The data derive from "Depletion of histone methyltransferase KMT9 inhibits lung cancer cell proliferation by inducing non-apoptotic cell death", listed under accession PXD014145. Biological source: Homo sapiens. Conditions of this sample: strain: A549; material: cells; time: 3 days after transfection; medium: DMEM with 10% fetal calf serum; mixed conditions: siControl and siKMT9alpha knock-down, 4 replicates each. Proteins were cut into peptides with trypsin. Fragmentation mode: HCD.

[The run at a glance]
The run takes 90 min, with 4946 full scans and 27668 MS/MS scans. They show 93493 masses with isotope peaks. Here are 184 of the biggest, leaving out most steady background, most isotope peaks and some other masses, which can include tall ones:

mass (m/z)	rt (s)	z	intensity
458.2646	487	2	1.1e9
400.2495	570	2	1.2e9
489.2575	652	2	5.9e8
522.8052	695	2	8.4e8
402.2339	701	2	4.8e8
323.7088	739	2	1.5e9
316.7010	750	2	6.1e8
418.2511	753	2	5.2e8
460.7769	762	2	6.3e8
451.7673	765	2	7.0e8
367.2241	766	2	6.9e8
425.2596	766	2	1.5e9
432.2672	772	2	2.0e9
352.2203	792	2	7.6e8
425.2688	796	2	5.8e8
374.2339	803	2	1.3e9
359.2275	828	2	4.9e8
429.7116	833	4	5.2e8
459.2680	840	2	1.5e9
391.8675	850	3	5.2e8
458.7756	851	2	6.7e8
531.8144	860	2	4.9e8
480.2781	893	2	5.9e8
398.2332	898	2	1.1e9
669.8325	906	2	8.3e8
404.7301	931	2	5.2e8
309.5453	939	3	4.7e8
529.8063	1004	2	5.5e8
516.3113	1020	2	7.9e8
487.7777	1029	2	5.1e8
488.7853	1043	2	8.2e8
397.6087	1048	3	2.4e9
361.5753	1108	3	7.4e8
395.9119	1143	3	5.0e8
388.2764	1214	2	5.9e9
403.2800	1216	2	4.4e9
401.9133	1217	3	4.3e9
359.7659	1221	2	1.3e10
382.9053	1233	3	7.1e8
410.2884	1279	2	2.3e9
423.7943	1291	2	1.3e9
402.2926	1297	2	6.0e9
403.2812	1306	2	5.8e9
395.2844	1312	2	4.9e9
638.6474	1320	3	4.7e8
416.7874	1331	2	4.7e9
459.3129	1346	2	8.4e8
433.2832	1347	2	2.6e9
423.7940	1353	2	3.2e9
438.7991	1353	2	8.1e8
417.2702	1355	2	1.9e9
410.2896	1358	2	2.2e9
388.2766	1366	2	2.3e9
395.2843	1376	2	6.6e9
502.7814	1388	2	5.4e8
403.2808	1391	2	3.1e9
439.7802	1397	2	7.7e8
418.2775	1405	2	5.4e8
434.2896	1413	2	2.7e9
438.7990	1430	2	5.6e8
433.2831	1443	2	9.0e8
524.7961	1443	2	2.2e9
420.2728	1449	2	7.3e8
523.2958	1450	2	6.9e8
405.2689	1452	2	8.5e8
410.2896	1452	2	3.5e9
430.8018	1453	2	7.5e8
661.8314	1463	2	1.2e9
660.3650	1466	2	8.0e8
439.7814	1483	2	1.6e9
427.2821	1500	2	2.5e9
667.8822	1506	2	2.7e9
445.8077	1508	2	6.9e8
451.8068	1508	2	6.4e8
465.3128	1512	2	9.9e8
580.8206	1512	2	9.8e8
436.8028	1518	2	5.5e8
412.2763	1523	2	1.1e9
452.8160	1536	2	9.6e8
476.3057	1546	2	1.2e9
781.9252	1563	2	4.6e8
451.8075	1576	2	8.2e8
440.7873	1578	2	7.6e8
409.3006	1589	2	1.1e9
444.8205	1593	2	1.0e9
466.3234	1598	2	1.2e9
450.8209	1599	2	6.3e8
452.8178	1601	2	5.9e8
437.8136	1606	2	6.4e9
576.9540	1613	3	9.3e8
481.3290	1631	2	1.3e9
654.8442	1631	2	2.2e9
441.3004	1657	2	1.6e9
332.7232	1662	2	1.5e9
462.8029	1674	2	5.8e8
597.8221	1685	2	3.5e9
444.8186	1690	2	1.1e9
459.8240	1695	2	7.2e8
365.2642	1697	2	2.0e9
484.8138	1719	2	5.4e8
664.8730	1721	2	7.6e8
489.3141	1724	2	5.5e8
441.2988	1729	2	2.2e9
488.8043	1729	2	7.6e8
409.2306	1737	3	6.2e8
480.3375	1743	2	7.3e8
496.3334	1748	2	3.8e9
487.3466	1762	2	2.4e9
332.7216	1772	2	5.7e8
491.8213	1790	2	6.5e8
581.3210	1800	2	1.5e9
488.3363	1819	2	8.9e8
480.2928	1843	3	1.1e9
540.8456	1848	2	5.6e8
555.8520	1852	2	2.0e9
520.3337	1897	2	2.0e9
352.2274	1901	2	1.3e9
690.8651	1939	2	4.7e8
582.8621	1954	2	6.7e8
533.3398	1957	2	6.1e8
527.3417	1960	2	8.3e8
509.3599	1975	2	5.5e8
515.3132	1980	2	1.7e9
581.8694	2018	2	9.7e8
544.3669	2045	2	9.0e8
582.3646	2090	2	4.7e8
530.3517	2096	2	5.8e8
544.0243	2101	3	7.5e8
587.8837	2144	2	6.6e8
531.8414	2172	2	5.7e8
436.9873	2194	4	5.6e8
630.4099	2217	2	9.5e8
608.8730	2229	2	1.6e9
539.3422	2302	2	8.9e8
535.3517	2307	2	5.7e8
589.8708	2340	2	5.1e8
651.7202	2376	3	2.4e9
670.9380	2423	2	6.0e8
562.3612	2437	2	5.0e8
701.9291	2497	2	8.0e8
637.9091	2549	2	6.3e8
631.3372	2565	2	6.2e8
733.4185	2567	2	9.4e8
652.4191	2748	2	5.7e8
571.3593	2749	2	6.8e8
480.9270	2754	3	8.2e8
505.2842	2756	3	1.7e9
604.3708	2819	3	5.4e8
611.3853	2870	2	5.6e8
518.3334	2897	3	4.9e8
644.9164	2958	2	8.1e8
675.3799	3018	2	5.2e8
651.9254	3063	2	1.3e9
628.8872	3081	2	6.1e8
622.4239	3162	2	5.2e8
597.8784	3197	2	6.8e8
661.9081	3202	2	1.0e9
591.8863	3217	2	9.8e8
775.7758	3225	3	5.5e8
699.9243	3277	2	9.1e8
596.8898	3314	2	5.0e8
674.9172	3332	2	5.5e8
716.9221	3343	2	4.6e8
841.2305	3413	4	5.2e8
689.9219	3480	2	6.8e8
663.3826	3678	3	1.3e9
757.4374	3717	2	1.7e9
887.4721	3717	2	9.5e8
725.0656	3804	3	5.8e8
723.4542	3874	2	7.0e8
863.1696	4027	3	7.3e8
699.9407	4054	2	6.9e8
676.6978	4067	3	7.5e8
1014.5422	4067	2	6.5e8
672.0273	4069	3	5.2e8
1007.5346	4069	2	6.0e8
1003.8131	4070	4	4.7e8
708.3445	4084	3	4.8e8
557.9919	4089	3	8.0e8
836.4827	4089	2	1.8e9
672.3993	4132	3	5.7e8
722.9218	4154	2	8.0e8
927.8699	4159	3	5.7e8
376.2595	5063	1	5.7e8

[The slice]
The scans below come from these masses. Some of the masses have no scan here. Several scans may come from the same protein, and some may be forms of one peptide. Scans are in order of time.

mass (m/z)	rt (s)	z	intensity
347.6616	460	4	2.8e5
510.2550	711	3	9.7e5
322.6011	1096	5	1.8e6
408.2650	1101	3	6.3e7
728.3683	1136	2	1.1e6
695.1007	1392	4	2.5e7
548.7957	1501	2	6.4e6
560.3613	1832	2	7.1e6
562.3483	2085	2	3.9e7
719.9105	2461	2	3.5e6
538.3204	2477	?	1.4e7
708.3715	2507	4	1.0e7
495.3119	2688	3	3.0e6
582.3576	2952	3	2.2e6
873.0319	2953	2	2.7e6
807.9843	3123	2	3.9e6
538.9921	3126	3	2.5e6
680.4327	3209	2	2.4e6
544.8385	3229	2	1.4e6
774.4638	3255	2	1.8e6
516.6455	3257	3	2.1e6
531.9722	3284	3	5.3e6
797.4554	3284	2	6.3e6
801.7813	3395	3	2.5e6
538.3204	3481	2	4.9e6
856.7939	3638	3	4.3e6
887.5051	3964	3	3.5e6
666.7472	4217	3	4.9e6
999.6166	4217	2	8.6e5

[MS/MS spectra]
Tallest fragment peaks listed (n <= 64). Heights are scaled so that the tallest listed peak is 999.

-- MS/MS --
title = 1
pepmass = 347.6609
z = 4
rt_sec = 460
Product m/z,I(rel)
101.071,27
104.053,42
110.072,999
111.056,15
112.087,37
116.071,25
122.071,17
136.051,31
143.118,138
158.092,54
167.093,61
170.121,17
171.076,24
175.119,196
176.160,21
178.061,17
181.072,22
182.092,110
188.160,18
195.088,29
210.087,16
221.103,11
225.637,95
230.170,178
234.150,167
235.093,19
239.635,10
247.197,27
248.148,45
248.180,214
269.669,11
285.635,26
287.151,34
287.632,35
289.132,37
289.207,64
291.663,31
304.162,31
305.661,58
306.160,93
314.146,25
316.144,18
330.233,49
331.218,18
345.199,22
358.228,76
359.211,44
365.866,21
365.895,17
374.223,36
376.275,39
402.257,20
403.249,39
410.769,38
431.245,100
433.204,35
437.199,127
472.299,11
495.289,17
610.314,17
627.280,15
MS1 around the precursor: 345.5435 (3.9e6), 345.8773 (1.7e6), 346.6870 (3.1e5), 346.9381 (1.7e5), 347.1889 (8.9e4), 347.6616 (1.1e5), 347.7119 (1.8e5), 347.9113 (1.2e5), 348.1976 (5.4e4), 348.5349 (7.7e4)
Best hit: [TMT6plex]-QHDM[Oxidation]GHMMR
Estimated probability: 99%
Runners-up: none
Source protein: Fibronectin (FN1, P02751)
Assigned peaks: 101.071 is imm Q, 104.053 is imm M, 110.072 is imm H, 112.087 is imm R-NH3, 158.092 is y1-NH3+, 167.093 is internal GH-CO, 175.119 is y1+, 195.088 is internal GH, 230.170 is whole tag, 239.635 is b2-NH3++, 248.148 is b2++, 287.632 is y4++, 289.132 is y2-NH3+, 305.661 is b3++, 306.160 is y2+, 316.144 is y5++, 330.233 is a1+, 358.228 is b1+, 437.199 is y3+, 495.289 is b2+, 610.314 is b3+

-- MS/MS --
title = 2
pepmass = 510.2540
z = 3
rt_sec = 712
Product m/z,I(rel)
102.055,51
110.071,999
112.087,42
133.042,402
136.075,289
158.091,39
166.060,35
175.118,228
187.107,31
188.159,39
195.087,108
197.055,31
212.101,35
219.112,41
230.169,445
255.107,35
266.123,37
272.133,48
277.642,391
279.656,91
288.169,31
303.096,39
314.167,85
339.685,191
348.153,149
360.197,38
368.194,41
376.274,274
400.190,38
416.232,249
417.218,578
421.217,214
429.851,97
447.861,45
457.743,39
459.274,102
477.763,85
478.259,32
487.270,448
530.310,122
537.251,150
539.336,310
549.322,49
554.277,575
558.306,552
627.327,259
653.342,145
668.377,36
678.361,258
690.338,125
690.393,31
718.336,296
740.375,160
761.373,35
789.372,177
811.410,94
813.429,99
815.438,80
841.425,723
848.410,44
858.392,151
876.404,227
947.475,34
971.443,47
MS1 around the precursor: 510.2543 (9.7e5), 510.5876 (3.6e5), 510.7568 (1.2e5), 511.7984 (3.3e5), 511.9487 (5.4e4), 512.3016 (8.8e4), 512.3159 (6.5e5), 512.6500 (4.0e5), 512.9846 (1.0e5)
Best hit: [TMT6plex]-GEAAC[Carbamidomethyl]ASVHGANR
Estimated probability: 99%
Runners-up: none
Source protein: Succinate dehydrogenase [ubiquinone] flavoprotein subunit, mitochondrial (SDHA, P31040)
Assigned peaks: 102.055 is imm E, 110.071 is imm H, 112.087 is imm R-NH3, 133.042 is imm C(cam), 158.091 is y1-NH3+, 175.118 is y1+, 187.107 is internal SV, 195.087 is internal HG, 230.169 is whole tag, 266.123 is internal HGA, 272.133 is y2-NH3+, 277.642 is y5++, 360.197 is y3+, 400.190 is y4-NH3+, 416.232 is b2+, 417.218 is y4+, 459.274 is a3+, 487.270 is b3+, 530.310 is a4+, 537.251 is y5-NH3+, 554.277 is y5+, 558.306 is b4+, 653.342 is y6+, 690.338 is a5+, 718.336 is b5+, 740.375 is y7+, 761.373 is a6+, 789.372 is b6+, 811.410 is y8+, 848.410 is a7+, 858.392 is b7-H2O+, 876.404 is b7+, 971.443 is y9+

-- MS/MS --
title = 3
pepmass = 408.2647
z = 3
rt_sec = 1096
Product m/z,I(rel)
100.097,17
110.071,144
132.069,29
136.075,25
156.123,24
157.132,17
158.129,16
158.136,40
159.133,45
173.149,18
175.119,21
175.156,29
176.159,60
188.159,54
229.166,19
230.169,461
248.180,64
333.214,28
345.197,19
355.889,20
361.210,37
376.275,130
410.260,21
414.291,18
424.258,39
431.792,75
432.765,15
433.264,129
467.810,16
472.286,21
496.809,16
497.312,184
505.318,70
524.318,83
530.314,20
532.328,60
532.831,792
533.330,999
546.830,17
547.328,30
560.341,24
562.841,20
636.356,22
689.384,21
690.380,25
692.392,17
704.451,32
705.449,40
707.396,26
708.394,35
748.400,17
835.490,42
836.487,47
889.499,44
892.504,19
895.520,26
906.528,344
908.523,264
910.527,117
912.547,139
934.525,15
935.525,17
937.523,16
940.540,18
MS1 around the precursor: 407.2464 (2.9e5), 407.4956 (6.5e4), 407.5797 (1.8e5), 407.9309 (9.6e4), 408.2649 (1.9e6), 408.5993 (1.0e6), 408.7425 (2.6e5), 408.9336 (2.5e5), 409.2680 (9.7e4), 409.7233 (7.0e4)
Best hit: unassigned

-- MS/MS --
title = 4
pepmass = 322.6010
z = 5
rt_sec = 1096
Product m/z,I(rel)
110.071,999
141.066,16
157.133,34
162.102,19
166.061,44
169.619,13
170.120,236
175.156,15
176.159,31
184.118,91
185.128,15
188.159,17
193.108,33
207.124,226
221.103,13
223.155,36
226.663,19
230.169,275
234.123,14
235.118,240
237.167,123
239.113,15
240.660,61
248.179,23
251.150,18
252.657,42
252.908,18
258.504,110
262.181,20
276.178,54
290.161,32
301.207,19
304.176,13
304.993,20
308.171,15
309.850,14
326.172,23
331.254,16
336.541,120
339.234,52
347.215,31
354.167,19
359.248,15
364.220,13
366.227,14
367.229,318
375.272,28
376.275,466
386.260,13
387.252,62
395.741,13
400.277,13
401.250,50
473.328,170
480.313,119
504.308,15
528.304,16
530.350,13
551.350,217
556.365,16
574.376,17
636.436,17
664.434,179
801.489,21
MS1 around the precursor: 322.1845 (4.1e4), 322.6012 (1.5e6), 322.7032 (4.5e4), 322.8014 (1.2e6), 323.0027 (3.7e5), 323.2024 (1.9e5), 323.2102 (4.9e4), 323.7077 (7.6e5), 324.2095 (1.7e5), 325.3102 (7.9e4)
Best hit: [TMT6plex]-HLALHPHTPK[TMT6plex]
Estimated probability: 99%
Runners-up: none
Source protein: TELO2-interacting protein 1 homolog (TTI1, O43156)
Assigned peaks: 110.071 is imm H, 157.133 is internal LA-CO, 184.118 is b1++, 185.128 is internal LA, 207.124 is internal HP-CO, 221.103 is internal HT-H2O, 223.155 is internal LH-CO, 230.169 is whole tag, 235.118 is internal HP, 237.167 is y2++, 239.113 is internal HT, 240.660 is b2++, 251.150 is internal LH, 276.178 is b3++, 339.234 is a1+, 347.215 is y4-H2O++, 359.248 is y1-NH3+, 367.229 is b1+, 376.275 is y1+, 395.741 is y5-H2O++, 401.250 is b5++, 473.328 is y2+, 480.313 is b2+, 551.350 is b3+, 556.365 is y3-H2O+, 574.376 is y3+, 636.436 is a4+, 664.434 is b4+, 801.489 is b5+

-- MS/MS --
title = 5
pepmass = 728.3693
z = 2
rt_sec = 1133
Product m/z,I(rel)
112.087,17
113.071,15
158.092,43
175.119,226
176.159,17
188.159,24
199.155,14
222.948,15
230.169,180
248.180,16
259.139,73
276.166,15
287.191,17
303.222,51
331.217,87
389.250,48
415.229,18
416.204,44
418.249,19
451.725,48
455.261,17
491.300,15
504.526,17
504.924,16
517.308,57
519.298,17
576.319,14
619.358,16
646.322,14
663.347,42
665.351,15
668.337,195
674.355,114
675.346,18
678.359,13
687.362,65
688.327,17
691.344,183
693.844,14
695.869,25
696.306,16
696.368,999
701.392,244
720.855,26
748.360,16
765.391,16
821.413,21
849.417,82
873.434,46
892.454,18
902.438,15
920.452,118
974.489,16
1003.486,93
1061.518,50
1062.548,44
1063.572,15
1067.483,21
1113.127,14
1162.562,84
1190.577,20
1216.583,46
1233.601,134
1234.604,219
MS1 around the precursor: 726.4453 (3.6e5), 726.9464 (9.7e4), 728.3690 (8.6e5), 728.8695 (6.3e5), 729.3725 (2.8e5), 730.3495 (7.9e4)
Best hit: [TMT6plex]-TSTGDGTAM[Oxidation]ITR
Estimated probability: 99%
Runners-up: none
Source protein: Succinate dehydrogenase [ubiquinone] flavoprotein subunit, mitochondrial (SDHA, P31040)
Assigned peaks: 112.087 is imm R-NH3, 158.092 is y1-NH3+, 175.119 is y1+, 230.169 is whole tag, 259.139 is y2-NH3+, 276.166 is y2+, 303.222 is a1+, 331.217 is b1+, 389.250 is y3+, 418.249 is b2+, 491.300 is a3+, 519.298 is b3+, 576.319 is b4+, 663.347 is a5+, 691.344 is b5+, 696.368 is p-CH4SO++, 701.392 is y7-CH4SO+, 748.360 is b6+, 765.391 is y7+, 849.417 is b7+, 892.454 is a8+, 902.438 is b8-H2O+, 920.452 is b8+, 974.489 is y10-CH4SO+, 1003.486 is b9-CH4SO+, 1061.518 is y11-CH4SO+, 1067.483 is b9+, 1162.562 is b10-H2O+

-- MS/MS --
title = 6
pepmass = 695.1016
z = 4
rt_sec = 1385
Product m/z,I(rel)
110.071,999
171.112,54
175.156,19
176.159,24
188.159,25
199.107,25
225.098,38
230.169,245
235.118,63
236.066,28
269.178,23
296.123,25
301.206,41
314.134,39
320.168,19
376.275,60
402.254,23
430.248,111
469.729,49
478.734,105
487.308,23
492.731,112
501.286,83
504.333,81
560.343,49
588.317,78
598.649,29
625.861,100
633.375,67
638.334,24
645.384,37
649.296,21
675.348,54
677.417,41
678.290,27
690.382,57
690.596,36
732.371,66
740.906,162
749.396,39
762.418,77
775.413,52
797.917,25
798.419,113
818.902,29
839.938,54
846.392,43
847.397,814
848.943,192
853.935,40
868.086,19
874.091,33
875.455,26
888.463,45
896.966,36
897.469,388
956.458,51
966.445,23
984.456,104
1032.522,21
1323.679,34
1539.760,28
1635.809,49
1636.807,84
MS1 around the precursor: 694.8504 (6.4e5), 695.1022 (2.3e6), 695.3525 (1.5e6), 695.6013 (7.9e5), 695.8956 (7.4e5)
Best hit: [TMT6plex]-AEASSGDHPTDTEMK[TMT6plex]EEQK[TMT6plex]
Estimated probability: 99%
Runners-up: none
Source protein: Peptidyl-prolyl cis-trans isomerase FKBP4 (FKBP4, Q02790)
Assigned peaks: 110.071 is imm H, 171.112 is internal PT-CO, 199.107 is internal PT, 230.169 is whole tag, 235.118 is internal HP, 296.123 is internal PTD-H2O, 301.206 is b1+, 314.134 is internal PTD, 376.275 is y1+, 402.254 is a2+, 430.248 is b2+, 487.308 is y2-NH3+, 492.731 is b8++, 501.286 is b3+, 504.333 is y2+, 560.343 is y5++, 588.317 is b4+, 598.649 is y11+++, 625.861 is y6++, 633.375 is y3+, 649.296 is b11++, 675.348 is b5+, 690.382 is y7++, 690.596 is p-H2O++++, 732.371 is b6+, 740.906 is y8++, 762.418 is y4+, 798.419 is y9++, 839.938 is y10-H2O++, 847.397 is b7+, 848.943 is y10++, 888.463 is y11-H2O++, 897.469 is y11++, 956.458 is a8+, 966.445 is b8-H2O+, 984.456 is b8+

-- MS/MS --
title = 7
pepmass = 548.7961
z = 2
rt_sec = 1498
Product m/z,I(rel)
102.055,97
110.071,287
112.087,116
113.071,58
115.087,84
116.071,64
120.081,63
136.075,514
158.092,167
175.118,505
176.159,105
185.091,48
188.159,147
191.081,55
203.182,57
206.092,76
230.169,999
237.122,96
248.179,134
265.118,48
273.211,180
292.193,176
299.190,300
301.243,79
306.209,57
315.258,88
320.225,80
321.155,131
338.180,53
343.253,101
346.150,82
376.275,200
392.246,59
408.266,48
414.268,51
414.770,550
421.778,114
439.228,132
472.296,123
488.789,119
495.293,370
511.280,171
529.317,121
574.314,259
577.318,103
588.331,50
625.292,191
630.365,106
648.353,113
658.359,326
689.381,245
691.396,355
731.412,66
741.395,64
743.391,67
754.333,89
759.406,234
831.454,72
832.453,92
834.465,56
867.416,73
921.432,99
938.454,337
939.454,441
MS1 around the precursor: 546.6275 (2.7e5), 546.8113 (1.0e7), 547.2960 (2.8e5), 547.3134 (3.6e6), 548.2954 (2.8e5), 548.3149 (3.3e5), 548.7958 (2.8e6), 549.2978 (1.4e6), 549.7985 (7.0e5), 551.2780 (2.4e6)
Best hit: [TMT6plex]-LEGETYR
Estimated probability: 99%
Runners-up: none
Source protein: Intermembrane lipid transfer protein VPS13C (VPS13C, Q709C8)
Assigned peaks: 102.055 is imm E, 112.087 is imm R-NH3, 136.075 is imm Y, 158.092 is y1-NH3+, 175.118 is y1+, 230.169 is whole tag, 315.258 is a1+, 321.155 is y2-NH3+, 338.180 is y2+, 343.253 is b1+, 439.228 is y3+, 472.296 is b2+, 529.317 is b3+, 625.292 is y5+, 630.365 is a4+, 658.359 is b4+, 731.412 is a5+, 741.395 is b5-H2O+, 754.333 is y6+, 759.406 is b5+

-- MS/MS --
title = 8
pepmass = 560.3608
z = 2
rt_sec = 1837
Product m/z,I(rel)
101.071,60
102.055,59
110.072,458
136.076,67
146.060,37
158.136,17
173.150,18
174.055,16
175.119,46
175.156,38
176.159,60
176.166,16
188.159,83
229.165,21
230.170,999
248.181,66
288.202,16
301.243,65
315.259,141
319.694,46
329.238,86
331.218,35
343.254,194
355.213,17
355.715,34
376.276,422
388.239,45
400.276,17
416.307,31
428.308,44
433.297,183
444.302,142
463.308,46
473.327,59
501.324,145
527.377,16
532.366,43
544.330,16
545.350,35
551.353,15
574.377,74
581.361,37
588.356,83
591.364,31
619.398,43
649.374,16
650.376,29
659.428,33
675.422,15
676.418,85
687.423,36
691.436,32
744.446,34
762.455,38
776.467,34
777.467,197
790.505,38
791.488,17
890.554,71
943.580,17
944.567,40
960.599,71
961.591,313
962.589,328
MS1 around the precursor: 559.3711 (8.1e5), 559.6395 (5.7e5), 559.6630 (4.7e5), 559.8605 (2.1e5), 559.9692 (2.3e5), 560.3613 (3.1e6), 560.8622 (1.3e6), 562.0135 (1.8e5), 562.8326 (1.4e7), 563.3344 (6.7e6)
Best hit: [TMT6plex]-ITGSVGK[TMT6plex]
Estimated probability: 99%
Runners-up: none
Source protein: Intermembrane lipid transfer protein VPS13C (VPS13C, Q709C8)
Assigned peaks: 230.170 is whole tag, 315.259 is a1+, 343.254 is b1+, 376.276 is y1+, 416.307 is a2+, 433.297 is y2+, 444.302 is b2+, 473.327 is a3+, 501.324 is b3+, 532.366 is y3+, 551.353 is p-H2O++, 588.356 is b4+, 619.398 is y4+, 659.428 is a5+, 676.418 is y5+, 687.423 is b5+, 744.446 is b6+, 777.467 is y6+

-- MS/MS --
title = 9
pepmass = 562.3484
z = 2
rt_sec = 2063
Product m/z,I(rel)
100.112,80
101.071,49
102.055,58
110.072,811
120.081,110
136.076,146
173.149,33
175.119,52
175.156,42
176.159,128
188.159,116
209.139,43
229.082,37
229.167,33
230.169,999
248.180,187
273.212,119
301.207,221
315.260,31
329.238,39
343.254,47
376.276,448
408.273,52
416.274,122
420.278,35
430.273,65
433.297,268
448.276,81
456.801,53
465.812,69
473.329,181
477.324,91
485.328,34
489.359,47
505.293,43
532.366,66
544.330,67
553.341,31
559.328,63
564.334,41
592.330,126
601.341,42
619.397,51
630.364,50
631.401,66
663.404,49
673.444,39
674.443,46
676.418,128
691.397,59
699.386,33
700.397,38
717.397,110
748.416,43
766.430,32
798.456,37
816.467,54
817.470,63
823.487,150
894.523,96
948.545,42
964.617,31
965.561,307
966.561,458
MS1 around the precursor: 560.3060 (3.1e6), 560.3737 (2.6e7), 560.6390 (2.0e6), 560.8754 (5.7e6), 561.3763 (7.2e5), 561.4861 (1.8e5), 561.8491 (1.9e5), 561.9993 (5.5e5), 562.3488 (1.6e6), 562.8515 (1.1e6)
Best hit: [TMT6plex]-AFGSVGK[TMT6plex]
Estimated probability: 99%
Runners-up: none
Source protein: Peptidyl-prolyl cis-trans isomerase FKBP4 (FKBP4, Q02790)
Assigned peaks: 120.081 is imm F, 230.169 is whole tag, 273.212 is a1+, 301.207 is b1+, 376.276 is y1+, 416.274 is y2-NH3+, 420.278 is a2+, 433.297 is y2+, 448.276 is b2+, 505.293 is b3+, 532.366 is y3+, 553.341 is p-H2O++, 564.334 is a4+, 592.330 is b4+, 619.397 is y4+, 663.404 is a5+, 676.418 is y5+, 691.397 is b5+, 748.416 is b6+, 823.487 is y6+

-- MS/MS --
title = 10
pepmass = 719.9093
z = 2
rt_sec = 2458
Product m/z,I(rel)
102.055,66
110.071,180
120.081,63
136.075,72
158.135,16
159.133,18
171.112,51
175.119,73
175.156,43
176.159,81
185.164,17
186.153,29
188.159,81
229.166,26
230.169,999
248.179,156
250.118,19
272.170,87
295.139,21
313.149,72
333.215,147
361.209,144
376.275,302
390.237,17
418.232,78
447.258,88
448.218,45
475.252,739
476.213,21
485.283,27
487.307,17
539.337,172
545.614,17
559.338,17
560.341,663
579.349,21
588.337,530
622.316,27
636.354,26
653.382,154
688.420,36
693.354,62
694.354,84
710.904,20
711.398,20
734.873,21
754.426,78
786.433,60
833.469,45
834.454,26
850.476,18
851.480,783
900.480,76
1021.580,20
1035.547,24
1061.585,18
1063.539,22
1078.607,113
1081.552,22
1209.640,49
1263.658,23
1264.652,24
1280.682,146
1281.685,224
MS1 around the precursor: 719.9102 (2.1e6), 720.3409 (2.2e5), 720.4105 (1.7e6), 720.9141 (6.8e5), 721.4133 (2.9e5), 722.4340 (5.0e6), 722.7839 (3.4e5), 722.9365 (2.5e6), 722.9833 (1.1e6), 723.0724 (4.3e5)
Best hit: [TMT6plex]-MGGIPTNYK[TMT6plex]
Estimated probability: 99%
Runners-up: none
Source protein: Succinate dehydrogenase [ubiquinone] flavoprotein subunit, mitochondrial (SDHA, P31040)
Assigned peaks: 136.075 is imm Y, 171.112 is internal GI, 230.169 is whole tag, 295.139 is internal PTN-H2O, 313.149 is internal PTN, 333.215 is a1+, 361.209 is b1+, 376.275 is y1+, 390.237 is a2+, 418.232 is b2+, 447.258 is a3+, 475.252 is b3+, 476.213 is internal PTNY, 539.337 is y2+, 560.341 is a4+, 588.337 is b4+, 636.354 is y3-NH3+, 653.382 is y3+, 710.904 is p-H2O++, 711.398 is p-NH3++, 754.426 is y4+, 786.433 is b6+, 833.469 is y5-H2O+, 834.454 is y5-NH3+, 851.480 is y5+, 900.480 is b7+, 1021.580 is y7+, 1035.547 is a8+, 1061.585 is y8-NH3+, 1063.539 is b8+, 1078.607 is y8+

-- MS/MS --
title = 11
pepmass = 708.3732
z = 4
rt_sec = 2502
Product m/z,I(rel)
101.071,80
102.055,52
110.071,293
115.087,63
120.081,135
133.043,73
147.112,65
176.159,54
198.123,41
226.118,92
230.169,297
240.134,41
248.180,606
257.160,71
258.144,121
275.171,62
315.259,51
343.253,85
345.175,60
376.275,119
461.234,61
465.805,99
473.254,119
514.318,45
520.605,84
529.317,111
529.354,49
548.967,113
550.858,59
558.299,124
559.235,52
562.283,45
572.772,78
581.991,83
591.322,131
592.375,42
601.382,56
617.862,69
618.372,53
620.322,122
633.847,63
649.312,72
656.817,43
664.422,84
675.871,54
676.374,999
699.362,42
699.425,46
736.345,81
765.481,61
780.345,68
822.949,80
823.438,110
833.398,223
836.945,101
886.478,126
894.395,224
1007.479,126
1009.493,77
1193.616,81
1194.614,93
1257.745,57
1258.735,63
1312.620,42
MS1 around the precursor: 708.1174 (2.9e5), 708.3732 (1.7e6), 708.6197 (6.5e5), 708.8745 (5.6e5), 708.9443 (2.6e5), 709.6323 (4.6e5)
Best hit: no peptide assigned

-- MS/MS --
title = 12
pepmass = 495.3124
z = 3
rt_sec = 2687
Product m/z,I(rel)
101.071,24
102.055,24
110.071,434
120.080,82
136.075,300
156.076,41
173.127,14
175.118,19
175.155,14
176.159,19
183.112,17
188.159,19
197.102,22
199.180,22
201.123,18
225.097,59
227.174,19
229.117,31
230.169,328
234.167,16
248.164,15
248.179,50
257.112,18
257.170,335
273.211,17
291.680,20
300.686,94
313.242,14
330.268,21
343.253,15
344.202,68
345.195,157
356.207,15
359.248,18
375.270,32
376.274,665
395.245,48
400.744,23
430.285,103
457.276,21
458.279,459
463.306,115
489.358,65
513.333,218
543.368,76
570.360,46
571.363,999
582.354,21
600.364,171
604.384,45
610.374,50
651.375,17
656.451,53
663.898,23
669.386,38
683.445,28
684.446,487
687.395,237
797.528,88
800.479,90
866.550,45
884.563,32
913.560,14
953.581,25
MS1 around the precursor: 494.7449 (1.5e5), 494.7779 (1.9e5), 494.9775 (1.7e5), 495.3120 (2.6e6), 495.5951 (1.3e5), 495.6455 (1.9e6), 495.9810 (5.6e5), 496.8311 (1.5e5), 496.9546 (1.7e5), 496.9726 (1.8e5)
Best hit: [TMT6plex]-DILILSSHK[TMT6plex]
Estimated probability: 99%
Runners-up: none
Source protein: Zinc finger protein 638 (ZNF638, Q14966)
Assigned peaks: 110.071 is imm H, 173.127 is internal LS-CO, 183.112 is internal LS-H2O, 197.102 is internal SH-CO, 199.180 is internal IL-CO, 201.123 is internal LS, 225.097 is internal SH, 227.174 is internal IL, 230.169 is whole tag, 257.170 is y2++, 291.680 is y3-H2O++, 300.686 is y3++, 344.202 is y4++, 345.195 is b1+, 359.248 is y1-NH3+, 376.274 is y1+, 400.744 is y5++, 430.285 is a2+, 458.279 is b2+, 513.333 is y2+, 543.368 is a3+, 571.363 is b3+, 582.354 is y3-H2O+, 600.364 is y3+, 656.451 is a4+, 669.386 is y4-H2O+, 684.446 is b4+, 687.395 is y4+, 797.528 is b5+, 800.479 is y5+, 866.550 is b6-H2O+, 884.563 is b6+, 913.560 is y6+, 953.581 is b7-H2O+

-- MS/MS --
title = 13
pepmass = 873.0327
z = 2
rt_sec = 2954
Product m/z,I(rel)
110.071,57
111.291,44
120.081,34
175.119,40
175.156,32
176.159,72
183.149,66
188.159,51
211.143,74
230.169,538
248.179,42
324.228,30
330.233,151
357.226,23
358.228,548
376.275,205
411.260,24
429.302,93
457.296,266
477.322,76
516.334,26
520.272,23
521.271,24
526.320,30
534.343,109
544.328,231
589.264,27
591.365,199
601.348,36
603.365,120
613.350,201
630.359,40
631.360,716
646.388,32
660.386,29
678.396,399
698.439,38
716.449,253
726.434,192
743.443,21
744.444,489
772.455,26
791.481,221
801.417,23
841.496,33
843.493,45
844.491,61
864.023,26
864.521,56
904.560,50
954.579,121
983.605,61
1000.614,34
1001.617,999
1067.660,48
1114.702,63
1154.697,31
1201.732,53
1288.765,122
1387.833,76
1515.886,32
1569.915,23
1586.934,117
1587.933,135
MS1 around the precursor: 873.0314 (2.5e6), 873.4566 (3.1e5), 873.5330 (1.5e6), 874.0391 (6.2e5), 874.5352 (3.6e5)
Best hit: [TMT6plex]-QVSSIPIISGGTK[TMT6plex]
Estimated probability: 99%
Runners-up: none
Source protein: Intermembrane lipid transfer protein VPS13C (VPS13C, Q709C8)
Assigned peaks: 183.149 is internal IP-CO, 211.143 is internal IP, 230.169 is whole tag, 324.228 is internal IPI, 330.233 is a1+, 358.228 is b1+, 376.275 is y1+, 411.260 is internal SIPI, 429.302 is a2+, 457.296 is b2+, 477.322 is y2+, 516.334 is a3+, 526.320 is b3-H2O+, 534.343 is y3+, 544.328 is b3+, 591.365 is y4+, 603.365 is a4+, 613.350 is b4-H2O+, 631.360 is b4+, 660.386 is y5-H2O+, 678.396 is y5+, 716.449 is a5+, 726.434 is b5-H2O+, 744.444 is b5+, 791.481 is y6+, 841.496 is b6+, 864.023 is p-H2O++, 864.521 is p-NH3++, 904.560 is y7+, 954.579 is b7+, 983.605 is y8-H2O+, 1001.617 is y8+, 1067.660 is b8+, 1114.702 is y9+, 1154.697 is b9+, 1201.732 is y10+, 1288.765 is y11+, 1387.833 is y12+

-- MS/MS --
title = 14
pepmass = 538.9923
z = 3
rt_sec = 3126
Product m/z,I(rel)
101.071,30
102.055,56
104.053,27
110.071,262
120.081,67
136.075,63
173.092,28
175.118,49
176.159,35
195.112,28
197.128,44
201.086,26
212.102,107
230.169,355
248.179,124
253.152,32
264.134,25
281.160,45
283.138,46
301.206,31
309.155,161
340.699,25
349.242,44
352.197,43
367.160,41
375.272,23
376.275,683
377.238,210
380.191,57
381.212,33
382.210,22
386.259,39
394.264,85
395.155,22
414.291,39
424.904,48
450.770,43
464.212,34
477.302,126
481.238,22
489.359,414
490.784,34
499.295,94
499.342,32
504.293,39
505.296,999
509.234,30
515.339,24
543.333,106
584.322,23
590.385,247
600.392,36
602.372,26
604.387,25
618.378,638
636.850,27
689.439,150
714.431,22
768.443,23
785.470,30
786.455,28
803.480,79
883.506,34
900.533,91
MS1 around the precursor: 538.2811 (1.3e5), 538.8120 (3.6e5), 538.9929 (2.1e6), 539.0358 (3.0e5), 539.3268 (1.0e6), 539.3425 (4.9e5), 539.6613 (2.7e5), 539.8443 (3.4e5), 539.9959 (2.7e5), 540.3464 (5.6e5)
Best hit: [TMT6plex]-FQIPPNAELK[TMT6plex]
Estimated probability: 99%
Runners-up: none
Source protein: Peptidyl-prolyl cis-trans isomerase FKBP4 (FKBP4, Q02790)
Assigned peaks: 101.071 is imm Q, 102.055 is imm E, 120.081 is imm F, 173.092 is internal AE-CO, 195.112 is internal PP, 201.086 is internal AE, 212.102 is internal PN, 230.169 is whole tag, 283.138 is internal PNA, 309.155 is internal PPN, 349.242 is a1+, 376.275 is y1+, 377.238 is b1+, 380.191 is internal PPNA, 450.770 is y6++, 477.302 is a2+, 489.359 is y2+, 490.784 is y7-NH3++, 499.295 is y7++, 505.296 is b2+, 509.234 is internal PPNAE, 590.385 is a3+, 600.392 is y3-H2O+, 618.378 is b3+, 689.439 is y4+, 785.470 is y5-H2O+, 786.455 is y5-NH3+, 803.480 is y5+, 883.506 is y6-NH3+, 900.533 is y6+

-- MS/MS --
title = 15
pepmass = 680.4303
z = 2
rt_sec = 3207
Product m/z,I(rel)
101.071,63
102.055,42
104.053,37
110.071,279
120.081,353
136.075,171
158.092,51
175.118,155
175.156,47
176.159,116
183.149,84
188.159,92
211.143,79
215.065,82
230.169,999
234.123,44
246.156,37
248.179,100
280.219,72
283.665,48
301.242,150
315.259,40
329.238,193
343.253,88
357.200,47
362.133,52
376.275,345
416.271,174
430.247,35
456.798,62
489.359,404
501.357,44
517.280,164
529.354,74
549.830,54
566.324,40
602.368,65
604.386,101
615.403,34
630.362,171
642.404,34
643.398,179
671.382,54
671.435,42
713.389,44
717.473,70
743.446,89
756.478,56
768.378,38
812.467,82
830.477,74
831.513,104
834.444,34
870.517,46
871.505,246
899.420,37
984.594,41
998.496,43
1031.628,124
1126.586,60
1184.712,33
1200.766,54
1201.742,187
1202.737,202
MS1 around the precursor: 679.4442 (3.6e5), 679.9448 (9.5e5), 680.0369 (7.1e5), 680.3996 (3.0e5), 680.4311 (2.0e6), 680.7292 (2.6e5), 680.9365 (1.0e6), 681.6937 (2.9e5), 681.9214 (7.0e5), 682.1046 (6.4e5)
Best hit: [TMT6plex]-VSINIDLK[TMT6plex]
Estimated probability: 90%
Runners-up: none
Source protein: Intermembrane lipid transfer protein VPS13C (VPS13C, Q709C8)
Assigned peaks: 230.169 is whole tag, 301.242 is a1+, 329.238 is b1+, 376.275 is y1+, 416.271 is b2+, 489.359 is y2+, 501.357 is a3+, 529.354 is b3+, 604.386 is y3+, 615.403 is a4+, 643.398 is b4+, 671.435 is p-H2O++, 717.473 is y4+, 756.478 is b5+, 831.513 is y5+, 871.505 is b6+, 984.594 is b7+, 1031.628 is y7+

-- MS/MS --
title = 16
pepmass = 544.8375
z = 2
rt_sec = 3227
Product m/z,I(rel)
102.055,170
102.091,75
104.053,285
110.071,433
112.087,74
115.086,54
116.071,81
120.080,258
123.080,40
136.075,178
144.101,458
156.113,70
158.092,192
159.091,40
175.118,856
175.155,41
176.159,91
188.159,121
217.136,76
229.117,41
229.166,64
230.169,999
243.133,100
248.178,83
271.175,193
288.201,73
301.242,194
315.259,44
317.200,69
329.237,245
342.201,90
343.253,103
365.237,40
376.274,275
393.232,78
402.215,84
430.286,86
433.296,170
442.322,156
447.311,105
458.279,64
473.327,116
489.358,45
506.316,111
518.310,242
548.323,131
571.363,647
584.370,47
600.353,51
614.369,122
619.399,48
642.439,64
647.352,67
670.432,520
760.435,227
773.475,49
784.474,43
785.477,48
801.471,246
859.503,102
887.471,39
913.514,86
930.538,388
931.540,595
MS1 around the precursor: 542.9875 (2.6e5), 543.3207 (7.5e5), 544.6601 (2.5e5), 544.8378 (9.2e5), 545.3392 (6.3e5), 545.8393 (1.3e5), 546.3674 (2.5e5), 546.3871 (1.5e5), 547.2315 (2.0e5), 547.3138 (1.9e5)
Best hit: [TMT6plex]-VLEVMLR
Estimated probability: 99%
Runners-up: none
Source protein: TELO2-interacting protein 1 homolog (TTI1, O43156)
Assigned peaks: 102.055 is imm E, 104.053 is imm M, 112.087 is imm R-NH3, 158.092 is y1-NH3+, 175.118 is y1+, 230.169 is whole tag, 271.175 is y2-NH3+, 288.201 is y2+, 301.242 is a1+, 329.237 is b1+, 342.201 is internal LEV, 402.215 is y3-NH3+, 442.322 is b2+, 518.310 is y4+, 571.363 is b3+, 642.439 is a4+, 647.352 is y5+, 670.432 is b4+, 760.435 is y6+, 773.475 is a5+, 801.471 is b5+

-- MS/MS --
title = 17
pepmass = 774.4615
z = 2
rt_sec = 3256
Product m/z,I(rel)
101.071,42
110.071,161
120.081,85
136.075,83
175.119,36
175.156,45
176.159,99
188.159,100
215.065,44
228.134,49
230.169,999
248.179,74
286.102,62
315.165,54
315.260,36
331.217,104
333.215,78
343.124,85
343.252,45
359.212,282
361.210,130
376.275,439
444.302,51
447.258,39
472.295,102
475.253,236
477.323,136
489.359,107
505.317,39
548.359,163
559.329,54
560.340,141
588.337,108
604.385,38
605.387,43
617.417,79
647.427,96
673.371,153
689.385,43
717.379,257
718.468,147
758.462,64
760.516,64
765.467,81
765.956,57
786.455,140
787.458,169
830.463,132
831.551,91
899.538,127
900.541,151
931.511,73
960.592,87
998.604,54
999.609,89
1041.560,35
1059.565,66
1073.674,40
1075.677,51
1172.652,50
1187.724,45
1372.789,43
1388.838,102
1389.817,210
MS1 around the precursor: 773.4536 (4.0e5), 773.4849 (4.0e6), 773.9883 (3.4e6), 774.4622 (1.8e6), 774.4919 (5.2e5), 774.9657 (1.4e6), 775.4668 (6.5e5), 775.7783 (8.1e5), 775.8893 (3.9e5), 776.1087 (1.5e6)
Best hit: [TMT6plex]-MNIELTQLK[TMT6plex]
Estimated probability: 99%
Runners-up: none
Source protein: Intermembrane lipid transfer protein VPS13C (VPS13C, Q709C8)
Assigned peaks: 101.071 is imm Q, 230.169 is whole tag, 333.215 is a1+, 361.210 is b1+, 376.275 is y1+, 447.258 is a2+, 475.253 is b2+, 489.359 is y2+, 560.340 is a3+, 588.337 is b3+, 617.417 is y3+, 689.385 is a4+, 717.379 is b4+, 718.468 is y4+, 765.956 is p-NH3++, 830.463 is b5+, 831.551 is y5+, 931.511 is b6+, 960.592 is y6+, 1041.560 is b7-H2O+, 1059.565 is b7+, 1073.674 is y7+, 1172.652 is b8+, 1187.724 is y8+
Looks chimeric with: [TMT6plex]-EISNLLVATK[TMT6plex] (2+), giving 472.295 is b2+, 477.323 is y2+, 548.359 is y3+, 559.329 is b3+, 647.427 is y4+, 673.371 is b4+, 760.516 is y5+, 786.455 is b5+, 899.538 is b6+, 998.604 is b7+

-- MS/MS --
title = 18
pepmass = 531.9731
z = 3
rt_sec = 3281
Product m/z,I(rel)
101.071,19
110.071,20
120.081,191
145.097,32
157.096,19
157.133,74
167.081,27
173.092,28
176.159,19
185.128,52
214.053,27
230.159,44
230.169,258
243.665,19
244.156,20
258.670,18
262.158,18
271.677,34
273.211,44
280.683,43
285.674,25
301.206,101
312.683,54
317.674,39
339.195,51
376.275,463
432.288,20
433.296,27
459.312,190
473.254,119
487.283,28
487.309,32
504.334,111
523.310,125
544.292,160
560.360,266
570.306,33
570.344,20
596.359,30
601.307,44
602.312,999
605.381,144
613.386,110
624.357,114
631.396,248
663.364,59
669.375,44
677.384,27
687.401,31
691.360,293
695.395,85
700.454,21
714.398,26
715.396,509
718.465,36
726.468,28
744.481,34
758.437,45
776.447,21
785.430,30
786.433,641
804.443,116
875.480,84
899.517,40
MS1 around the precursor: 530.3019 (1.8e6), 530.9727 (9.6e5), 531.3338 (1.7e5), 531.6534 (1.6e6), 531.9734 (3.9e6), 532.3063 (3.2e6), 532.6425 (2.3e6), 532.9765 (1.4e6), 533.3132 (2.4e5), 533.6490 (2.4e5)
Best hit: [TMT6plex]-AWDIAIATM[Oxidation]K[TMT6plex]
Estimated probability: 99%
Runners-up: none
Source protein: Peptidyl-prolyl cis-trans isomerase FKBP4 (FKBP4, Q02790)
Assigned peaks: 145.097 is internal AT-CO, 157.133 is internal IA-CO, 173.092 is internal AT, 185.128 is internal IA, 230.159 is y2-CH4SO++, 230.169 is whole tag, 262.158 is y2++, 273.211 is a1+, 280.683 is y3-CH4SO++, 301.206 is b1+, 312.683 is y3++, 339.195 is y4-H2O++, 376.275 is y1+, 459.312 is y2-CH4SO+, 487.283 is b2+, 523.310 is y2+, 560.360 is y3-CH4SO+, 602.312 is b3+, 624.357 is y3+, 631.396 is y4-CH4SO+, 677.384 is y4-H2O+, 687.401 is a4+, 695.395 is y4+, 715.396 is b4+, 744.481 is y5-CH4SO+, 758.437 is a5+, 786.433 is b5+, 899.517 is b6+
Looks chimeric with: [TMT6plex]-QDAFLALTQK[TMT6plex] (3+), giving 473.254 is b2+, 504.334 is y2+, 544.292 is b3+, 605.381 is y3+, 691.360 is b4+, 718.465 is y4+, 804.443 is b5+, 875.480 is b6+

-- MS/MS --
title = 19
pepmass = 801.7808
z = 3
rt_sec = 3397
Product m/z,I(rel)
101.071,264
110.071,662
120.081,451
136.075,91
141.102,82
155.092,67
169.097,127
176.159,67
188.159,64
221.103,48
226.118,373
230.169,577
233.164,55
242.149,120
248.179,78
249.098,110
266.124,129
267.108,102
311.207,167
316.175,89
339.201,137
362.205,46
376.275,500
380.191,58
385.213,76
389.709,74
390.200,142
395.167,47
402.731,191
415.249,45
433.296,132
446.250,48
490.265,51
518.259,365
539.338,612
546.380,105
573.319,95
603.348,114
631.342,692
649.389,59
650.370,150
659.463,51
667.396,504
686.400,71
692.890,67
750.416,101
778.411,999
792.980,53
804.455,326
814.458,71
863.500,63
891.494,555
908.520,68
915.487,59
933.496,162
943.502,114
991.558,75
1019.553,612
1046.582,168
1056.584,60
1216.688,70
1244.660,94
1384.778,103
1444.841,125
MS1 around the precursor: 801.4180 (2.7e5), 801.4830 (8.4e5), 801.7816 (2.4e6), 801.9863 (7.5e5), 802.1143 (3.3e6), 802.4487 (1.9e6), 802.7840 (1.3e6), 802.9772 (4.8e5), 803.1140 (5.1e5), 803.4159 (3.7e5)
Best hit: [TMT6plex]-C[Carbamidomethyl]QLFIQPAGILEHQYK[TMT6plex]
Estimated probability: 99%
Runners-up: none
Source protein: Intermembrane lipid transfer protein VPS13C (VPS13C, Q709C8)
Assigned peaks: 101.071 is imm Q, 110.071 is imm H, 120.081 is imm F, 136.075 is imm Y, 141.102 is internal PA-CO, 169.097 is internal PA, 226.118 is internal QP, 230.169 is whole tag, 242.149 is internal QL, 249.098 is internal EH-H2O, 266.124 is internal HQ, 267.108 is internal EH, 339.201 is internal IQP, 362.205 is a1+, 376.275 is y1+, 380.191 is internal LEH, 390.200 is b1+, 395.167 is internal EHQ, 402.731 is y4++, 490.265 is a2+, 518.259 is b2+, 539.338 is y2+, 603.348 is a3+, 631.342 is b3+, 649.389 is y3-H2O+, 650.370 is y3-NH3+, 667.396 is y3+, 692.890 is y10++, 750.416 is a4+, 778.411 is b4+, 804.455 is y4+, 863.500 is a5+, 891.494 is b5+, 915.487 is y5-H2O+, 933.496 is y5+, 991.558 is a6+, 1019.553 is b6+, 1046.582 is y6+, 1216.688 is y8+, 1244.660 is b9+, 1384.778 is y10+

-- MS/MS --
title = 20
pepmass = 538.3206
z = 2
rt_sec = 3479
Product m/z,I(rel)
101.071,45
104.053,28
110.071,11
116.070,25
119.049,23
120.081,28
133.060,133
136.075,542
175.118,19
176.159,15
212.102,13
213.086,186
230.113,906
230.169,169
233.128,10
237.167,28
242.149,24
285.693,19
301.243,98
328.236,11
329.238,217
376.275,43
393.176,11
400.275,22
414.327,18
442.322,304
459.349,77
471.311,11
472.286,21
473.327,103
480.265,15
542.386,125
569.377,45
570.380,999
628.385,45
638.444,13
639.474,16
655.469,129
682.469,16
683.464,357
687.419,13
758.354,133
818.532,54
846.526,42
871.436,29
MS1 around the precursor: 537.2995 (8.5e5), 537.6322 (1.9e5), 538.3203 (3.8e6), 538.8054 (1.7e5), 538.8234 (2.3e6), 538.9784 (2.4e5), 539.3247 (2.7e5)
Best hit: [TMT6plex]-VLQLYPN
Estimated probability: 99%
Runners-up: none
Source protein: Peptidyl-prolyl cis-trans isomerase FKBP4 (FKBP4, Q02790)
Assigned peaks: 101.071 is imm Q, 133.060 is y1+, 136.075 is imm Y, 212.102 is y2-H2O+, 213.086 is y2-NH3+, 230.113 is y2+, 230.169 is whole tag, 242.149 is internal LQ, 301.243 is a1+, 329.238 is b1+, 393.176 is y3+, 414.327 is a2+, 442.322 is b2+, 542.386 is a3+, 570.380 is b3+, 655.469 is a4+, 683.464 is b4+, 818.532 is a5+, 846.526 is b5+

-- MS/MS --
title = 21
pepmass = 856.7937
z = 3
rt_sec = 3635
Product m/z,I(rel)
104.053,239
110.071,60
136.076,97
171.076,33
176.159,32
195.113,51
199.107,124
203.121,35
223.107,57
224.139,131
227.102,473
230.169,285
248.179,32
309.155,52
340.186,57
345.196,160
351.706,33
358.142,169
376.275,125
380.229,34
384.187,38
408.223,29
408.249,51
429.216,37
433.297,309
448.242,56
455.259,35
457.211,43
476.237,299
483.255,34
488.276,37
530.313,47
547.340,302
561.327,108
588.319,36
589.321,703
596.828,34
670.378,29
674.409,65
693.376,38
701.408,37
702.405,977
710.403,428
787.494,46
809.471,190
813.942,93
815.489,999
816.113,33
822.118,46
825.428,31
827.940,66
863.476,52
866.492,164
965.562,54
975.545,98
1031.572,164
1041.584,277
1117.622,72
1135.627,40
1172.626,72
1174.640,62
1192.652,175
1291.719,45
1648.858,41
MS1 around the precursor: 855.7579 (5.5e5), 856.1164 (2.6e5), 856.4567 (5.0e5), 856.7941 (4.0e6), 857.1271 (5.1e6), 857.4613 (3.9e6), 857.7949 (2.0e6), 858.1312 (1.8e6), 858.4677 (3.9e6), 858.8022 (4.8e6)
Best hit: none found

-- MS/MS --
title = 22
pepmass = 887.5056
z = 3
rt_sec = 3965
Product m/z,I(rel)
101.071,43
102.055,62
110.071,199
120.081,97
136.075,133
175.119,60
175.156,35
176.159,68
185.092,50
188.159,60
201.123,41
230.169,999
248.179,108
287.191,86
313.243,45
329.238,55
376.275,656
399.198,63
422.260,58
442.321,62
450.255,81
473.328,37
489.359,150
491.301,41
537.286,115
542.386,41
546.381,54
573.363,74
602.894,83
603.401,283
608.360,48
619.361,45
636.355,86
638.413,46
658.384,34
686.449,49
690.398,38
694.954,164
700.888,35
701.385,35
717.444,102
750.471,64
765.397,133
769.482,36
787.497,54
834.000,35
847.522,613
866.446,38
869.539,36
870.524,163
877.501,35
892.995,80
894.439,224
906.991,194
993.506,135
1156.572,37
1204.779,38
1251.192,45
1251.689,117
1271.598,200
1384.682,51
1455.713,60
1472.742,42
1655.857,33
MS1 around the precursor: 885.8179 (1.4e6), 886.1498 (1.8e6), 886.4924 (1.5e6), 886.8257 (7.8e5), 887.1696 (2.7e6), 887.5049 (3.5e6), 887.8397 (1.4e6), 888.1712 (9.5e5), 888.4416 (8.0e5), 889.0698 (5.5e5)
Best hit: [TMT6plex]-GYSVEEVYDLAK[TMT6plex]PFGGLK[TMT6plex] selected as M+1
Estimated probability: 99%
Runners-up: none
Source protein: Zinc finger protein 638 (ZNF638, Q14966)
Assigned peaks: 102.055 is imm E, 120.081 is imm F, 136.075 is imm Y, 230.169 is whole tag, 287.191 is b1+, 376.275 is y1+, 422.260 is a2+, 450.255 is b2+, 489.359 is y2+, 537.286 is b3+, 542.386 is internal LAK[TMT6plex], 546.381 is y3+, 602.894 is y7++, 603.401 is y4+, 608.360 is a4+, 636.355 is b4+, 638.413 is y8++, 694.954 is y9++, 750.471 is y5+, 765.397 is b5+, 834.000 is y11++, 847.522 is y6+, 866.446 is a6+, 894.439 is b6+, 906.991 is b12++, 993.506 is b7+, 1156.572 is b8+, 1204.779 is y7+, 1271.598 is b9+, 1384.682 is b10+, 1455.713 is b11+

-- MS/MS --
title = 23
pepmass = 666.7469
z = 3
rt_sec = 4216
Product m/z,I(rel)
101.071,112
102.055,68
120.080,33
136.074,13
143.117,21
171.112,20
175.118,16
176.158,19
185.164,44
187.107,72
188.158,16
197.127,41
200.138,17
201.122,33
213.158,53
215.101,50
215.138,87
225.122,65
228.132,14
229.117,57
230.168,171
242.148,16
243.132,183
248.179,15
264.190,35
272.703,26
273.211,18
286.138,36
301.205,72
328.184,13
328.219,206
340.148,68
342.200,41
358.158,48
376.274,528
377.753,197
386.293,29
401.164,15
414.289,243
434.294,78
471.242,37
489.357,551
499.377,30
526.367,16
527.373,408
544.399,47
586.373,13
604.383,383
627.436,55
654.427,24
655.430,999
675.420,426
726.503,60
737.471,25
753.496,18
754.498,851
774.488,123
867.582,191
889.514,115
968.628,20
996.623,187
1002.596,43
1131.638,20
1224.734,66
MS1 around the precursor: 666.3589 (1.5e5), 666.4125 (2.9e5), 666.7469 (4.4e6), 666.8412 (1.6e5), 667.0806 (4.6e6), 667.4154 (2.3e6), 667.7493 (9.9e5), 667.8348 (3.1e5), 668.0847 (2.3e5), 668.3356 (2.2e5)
Best hit: [TMT6plex]-ALIQVLELDVADIK[TMT6plex]
Estimated probability: 99%
Runners-up: none
Source protein: TELO2-interacting protein 1 homolog (TTI1, O43156)
Assigned peaks: 101.071 is imm Q, 102.055 is imm E, 143.117 is internal VA-CO, 171.112 is internal VA, 185.164 is internal VL-CO, 187.107 is internal DV-CO, 200.138 is internal QV-CO, 201.122 is internal LD-CO, 213.158 is internal VL, 215.101 is internal DV, 215.138 is internal LE-CO, 225.122 is internal LE-H2O, 228.132 is internal QV, 229.117 is internal LD, 230.168 is whole tag, 242.148 is internal IQ, 243.132 is internal LE, 273.211 is a1+, 286.138 is internal DVA, 301.205 is b1+, 328.184 is internal LDV, 340.148 is internal ELD-H2O, 342.200 is internal VLE, 358.158 is internal ELD, 376.274 is y1+, 386.293 is a2+, 401.164 is internal DVAD, 414.289 is b2+, 471.242 is internal LELD, 489.357 is y2+, 499.377 is a3+, 527.373 is b3+, 586.373 is y3-H2O+, 604.383 is y3+, 627.436 is a4+, 655.430 is b4+, 675.420 is y4+, 726.503 is a5+, 737.471 is b5-NH3+, 754.498 is b5+, 774.488 is y5+, 867.582 is b6+, 889.514 is y6+, 968.628 is a7+, 996.623 is b7+, 1002.596 is y7+, 1131.638 is y8+, 1224.734 is b9+

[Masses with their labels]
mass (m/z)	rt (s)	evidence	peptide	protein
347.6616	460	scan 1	[TMT6plex]-QHDM[Oxidation]GHMMR	FN1
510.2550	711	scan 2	[TMT6plex]-GEAAC[Carbamidomethyl]ASVHGANR	SDHA
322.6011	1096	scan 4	[TMT6plex]-HLALHPHTPK[TMT6plex]	TTI1
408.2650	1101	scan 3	unassigned	-
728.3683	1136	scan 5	[TMT6plex]-TSTGDGTAM[Oxidation]ITR	SDHA
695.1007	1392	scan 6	[TMT6plex]-AEASSGDHPTDTEMK[TMT6plex]EEQK[TMT6plex]	FKBP4
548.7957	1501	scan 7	[TMT6plex]-LEGETYR	VPS13C
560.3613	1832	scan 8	[TMT6plex]-ITGSVGK[TMT6plex]	VPS13C
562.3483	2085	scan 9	[TMT6plex]-AFGSVGK[TMT6plex]	FKBP4
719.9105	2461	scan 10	[TMT6plex]-MGGIPTNYK[TMT6plex]	SDHA
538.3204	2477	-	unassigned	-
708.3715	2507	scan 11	unassigned	-
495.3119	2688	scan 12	[TMT6plex]-DILILSSHK[TMT6plex]	ZNF638
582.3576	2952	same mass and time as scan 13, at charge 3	[TMT6plex]-QVSSIPIISGGTK[TMT6plex]	VPS13C
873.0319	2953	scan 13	[TMT6plex]-QVSSIPIISGGTK[TMT6plex]	VPS13C
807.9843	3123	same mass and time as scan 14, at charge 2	[TMT6plex]-FQIPPNAELK[TMT6plex]	FKBP4
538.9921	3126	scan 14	[TMT6plex]-FQIPPNAELK[TMT6plex]	FKBP4
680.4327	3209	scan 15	[TMT6plex]-VSINIDLK[TMT6plex]	VPS13C
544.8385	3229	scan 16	[TMT6plex]-VLEVMLR	TTI1
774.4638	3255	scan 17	[TMT6plex]-MNIELTQLK[TMT6plex]	VPS13C
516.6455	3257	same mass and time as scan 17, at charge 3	[TMT6plex]-MNIELTQLK[TMT6plex]	VPS13C
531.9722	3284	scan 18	[TMT6plex]-AWDIAIATM[Oxidation]K[TMT6plex]	FKBP4
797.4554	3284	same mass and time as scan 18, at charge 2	[TMT6plex]-AWDIAIATM[Oxidation]K[TMT6plex]	FKBP4
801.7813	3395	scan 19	[TMT6plex]-C[Carbamidomethyl]QLFIQPAGILEHQYK[TMT6plex]	VPS13C
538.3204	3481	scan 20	[TMT6plex]-VLQLYPN	FKBP4
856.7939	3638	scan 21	unassigned	-
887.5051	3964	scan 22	[TMT6plex]-GYSVEEVYDLAK[TMT6plex]PFGGLK[TMT6plex] selected as M+1	ZNF638
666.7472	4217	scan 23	[TMT6plex]-ALIQVLELDVADIK[TMT6plex]	TTI1
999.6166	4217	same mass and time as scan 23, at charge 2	[TMT6plex]-ALIQVLELDVADIK[TMT6plex]	TTI1

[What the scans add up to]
- Scans 2, 5 and 10: 3 peptides of Succinate dehydrogenase [ubiquinone] flavoprotein subunit, mitochondrial (SDHA, P31040). These scans cover residues 271-282, 410-418 and 439-451 of its 664 residues.
- Scans 4, 16 and 23: 3 peptides of TELO2-interacting protein 1 homolog (TTI1, O43156). These scans cover residues 431-444 and 708-724 of its 1089 residues.
- Scans 6, 9, 14, 18 and 20: 5 peptides of Peptidyl-prolyl cis-trans isomerase FKBP4 (FKBP4, Q02790). These scans cover residues 89-98, 226-232, 235-244, 379-385 and 427-445 of its 459 residues.
- Scans 7, 8, 13, 15, 17 and 19: 6 peptides of Intermembrane lipid transfer protein VPS13C (VPS13C, Q709C8). These scans cover residues 846-858, 1239-1246, 1807-1815, 2588-2603, 3481-3487 and 3627-3633 of its 3753 residues.
- Scans 12 and 22: 2 peptides of Zinc finger protein 638 (ZNF638, Q14966). These scans cover residues 916-942 of its 1978 residues.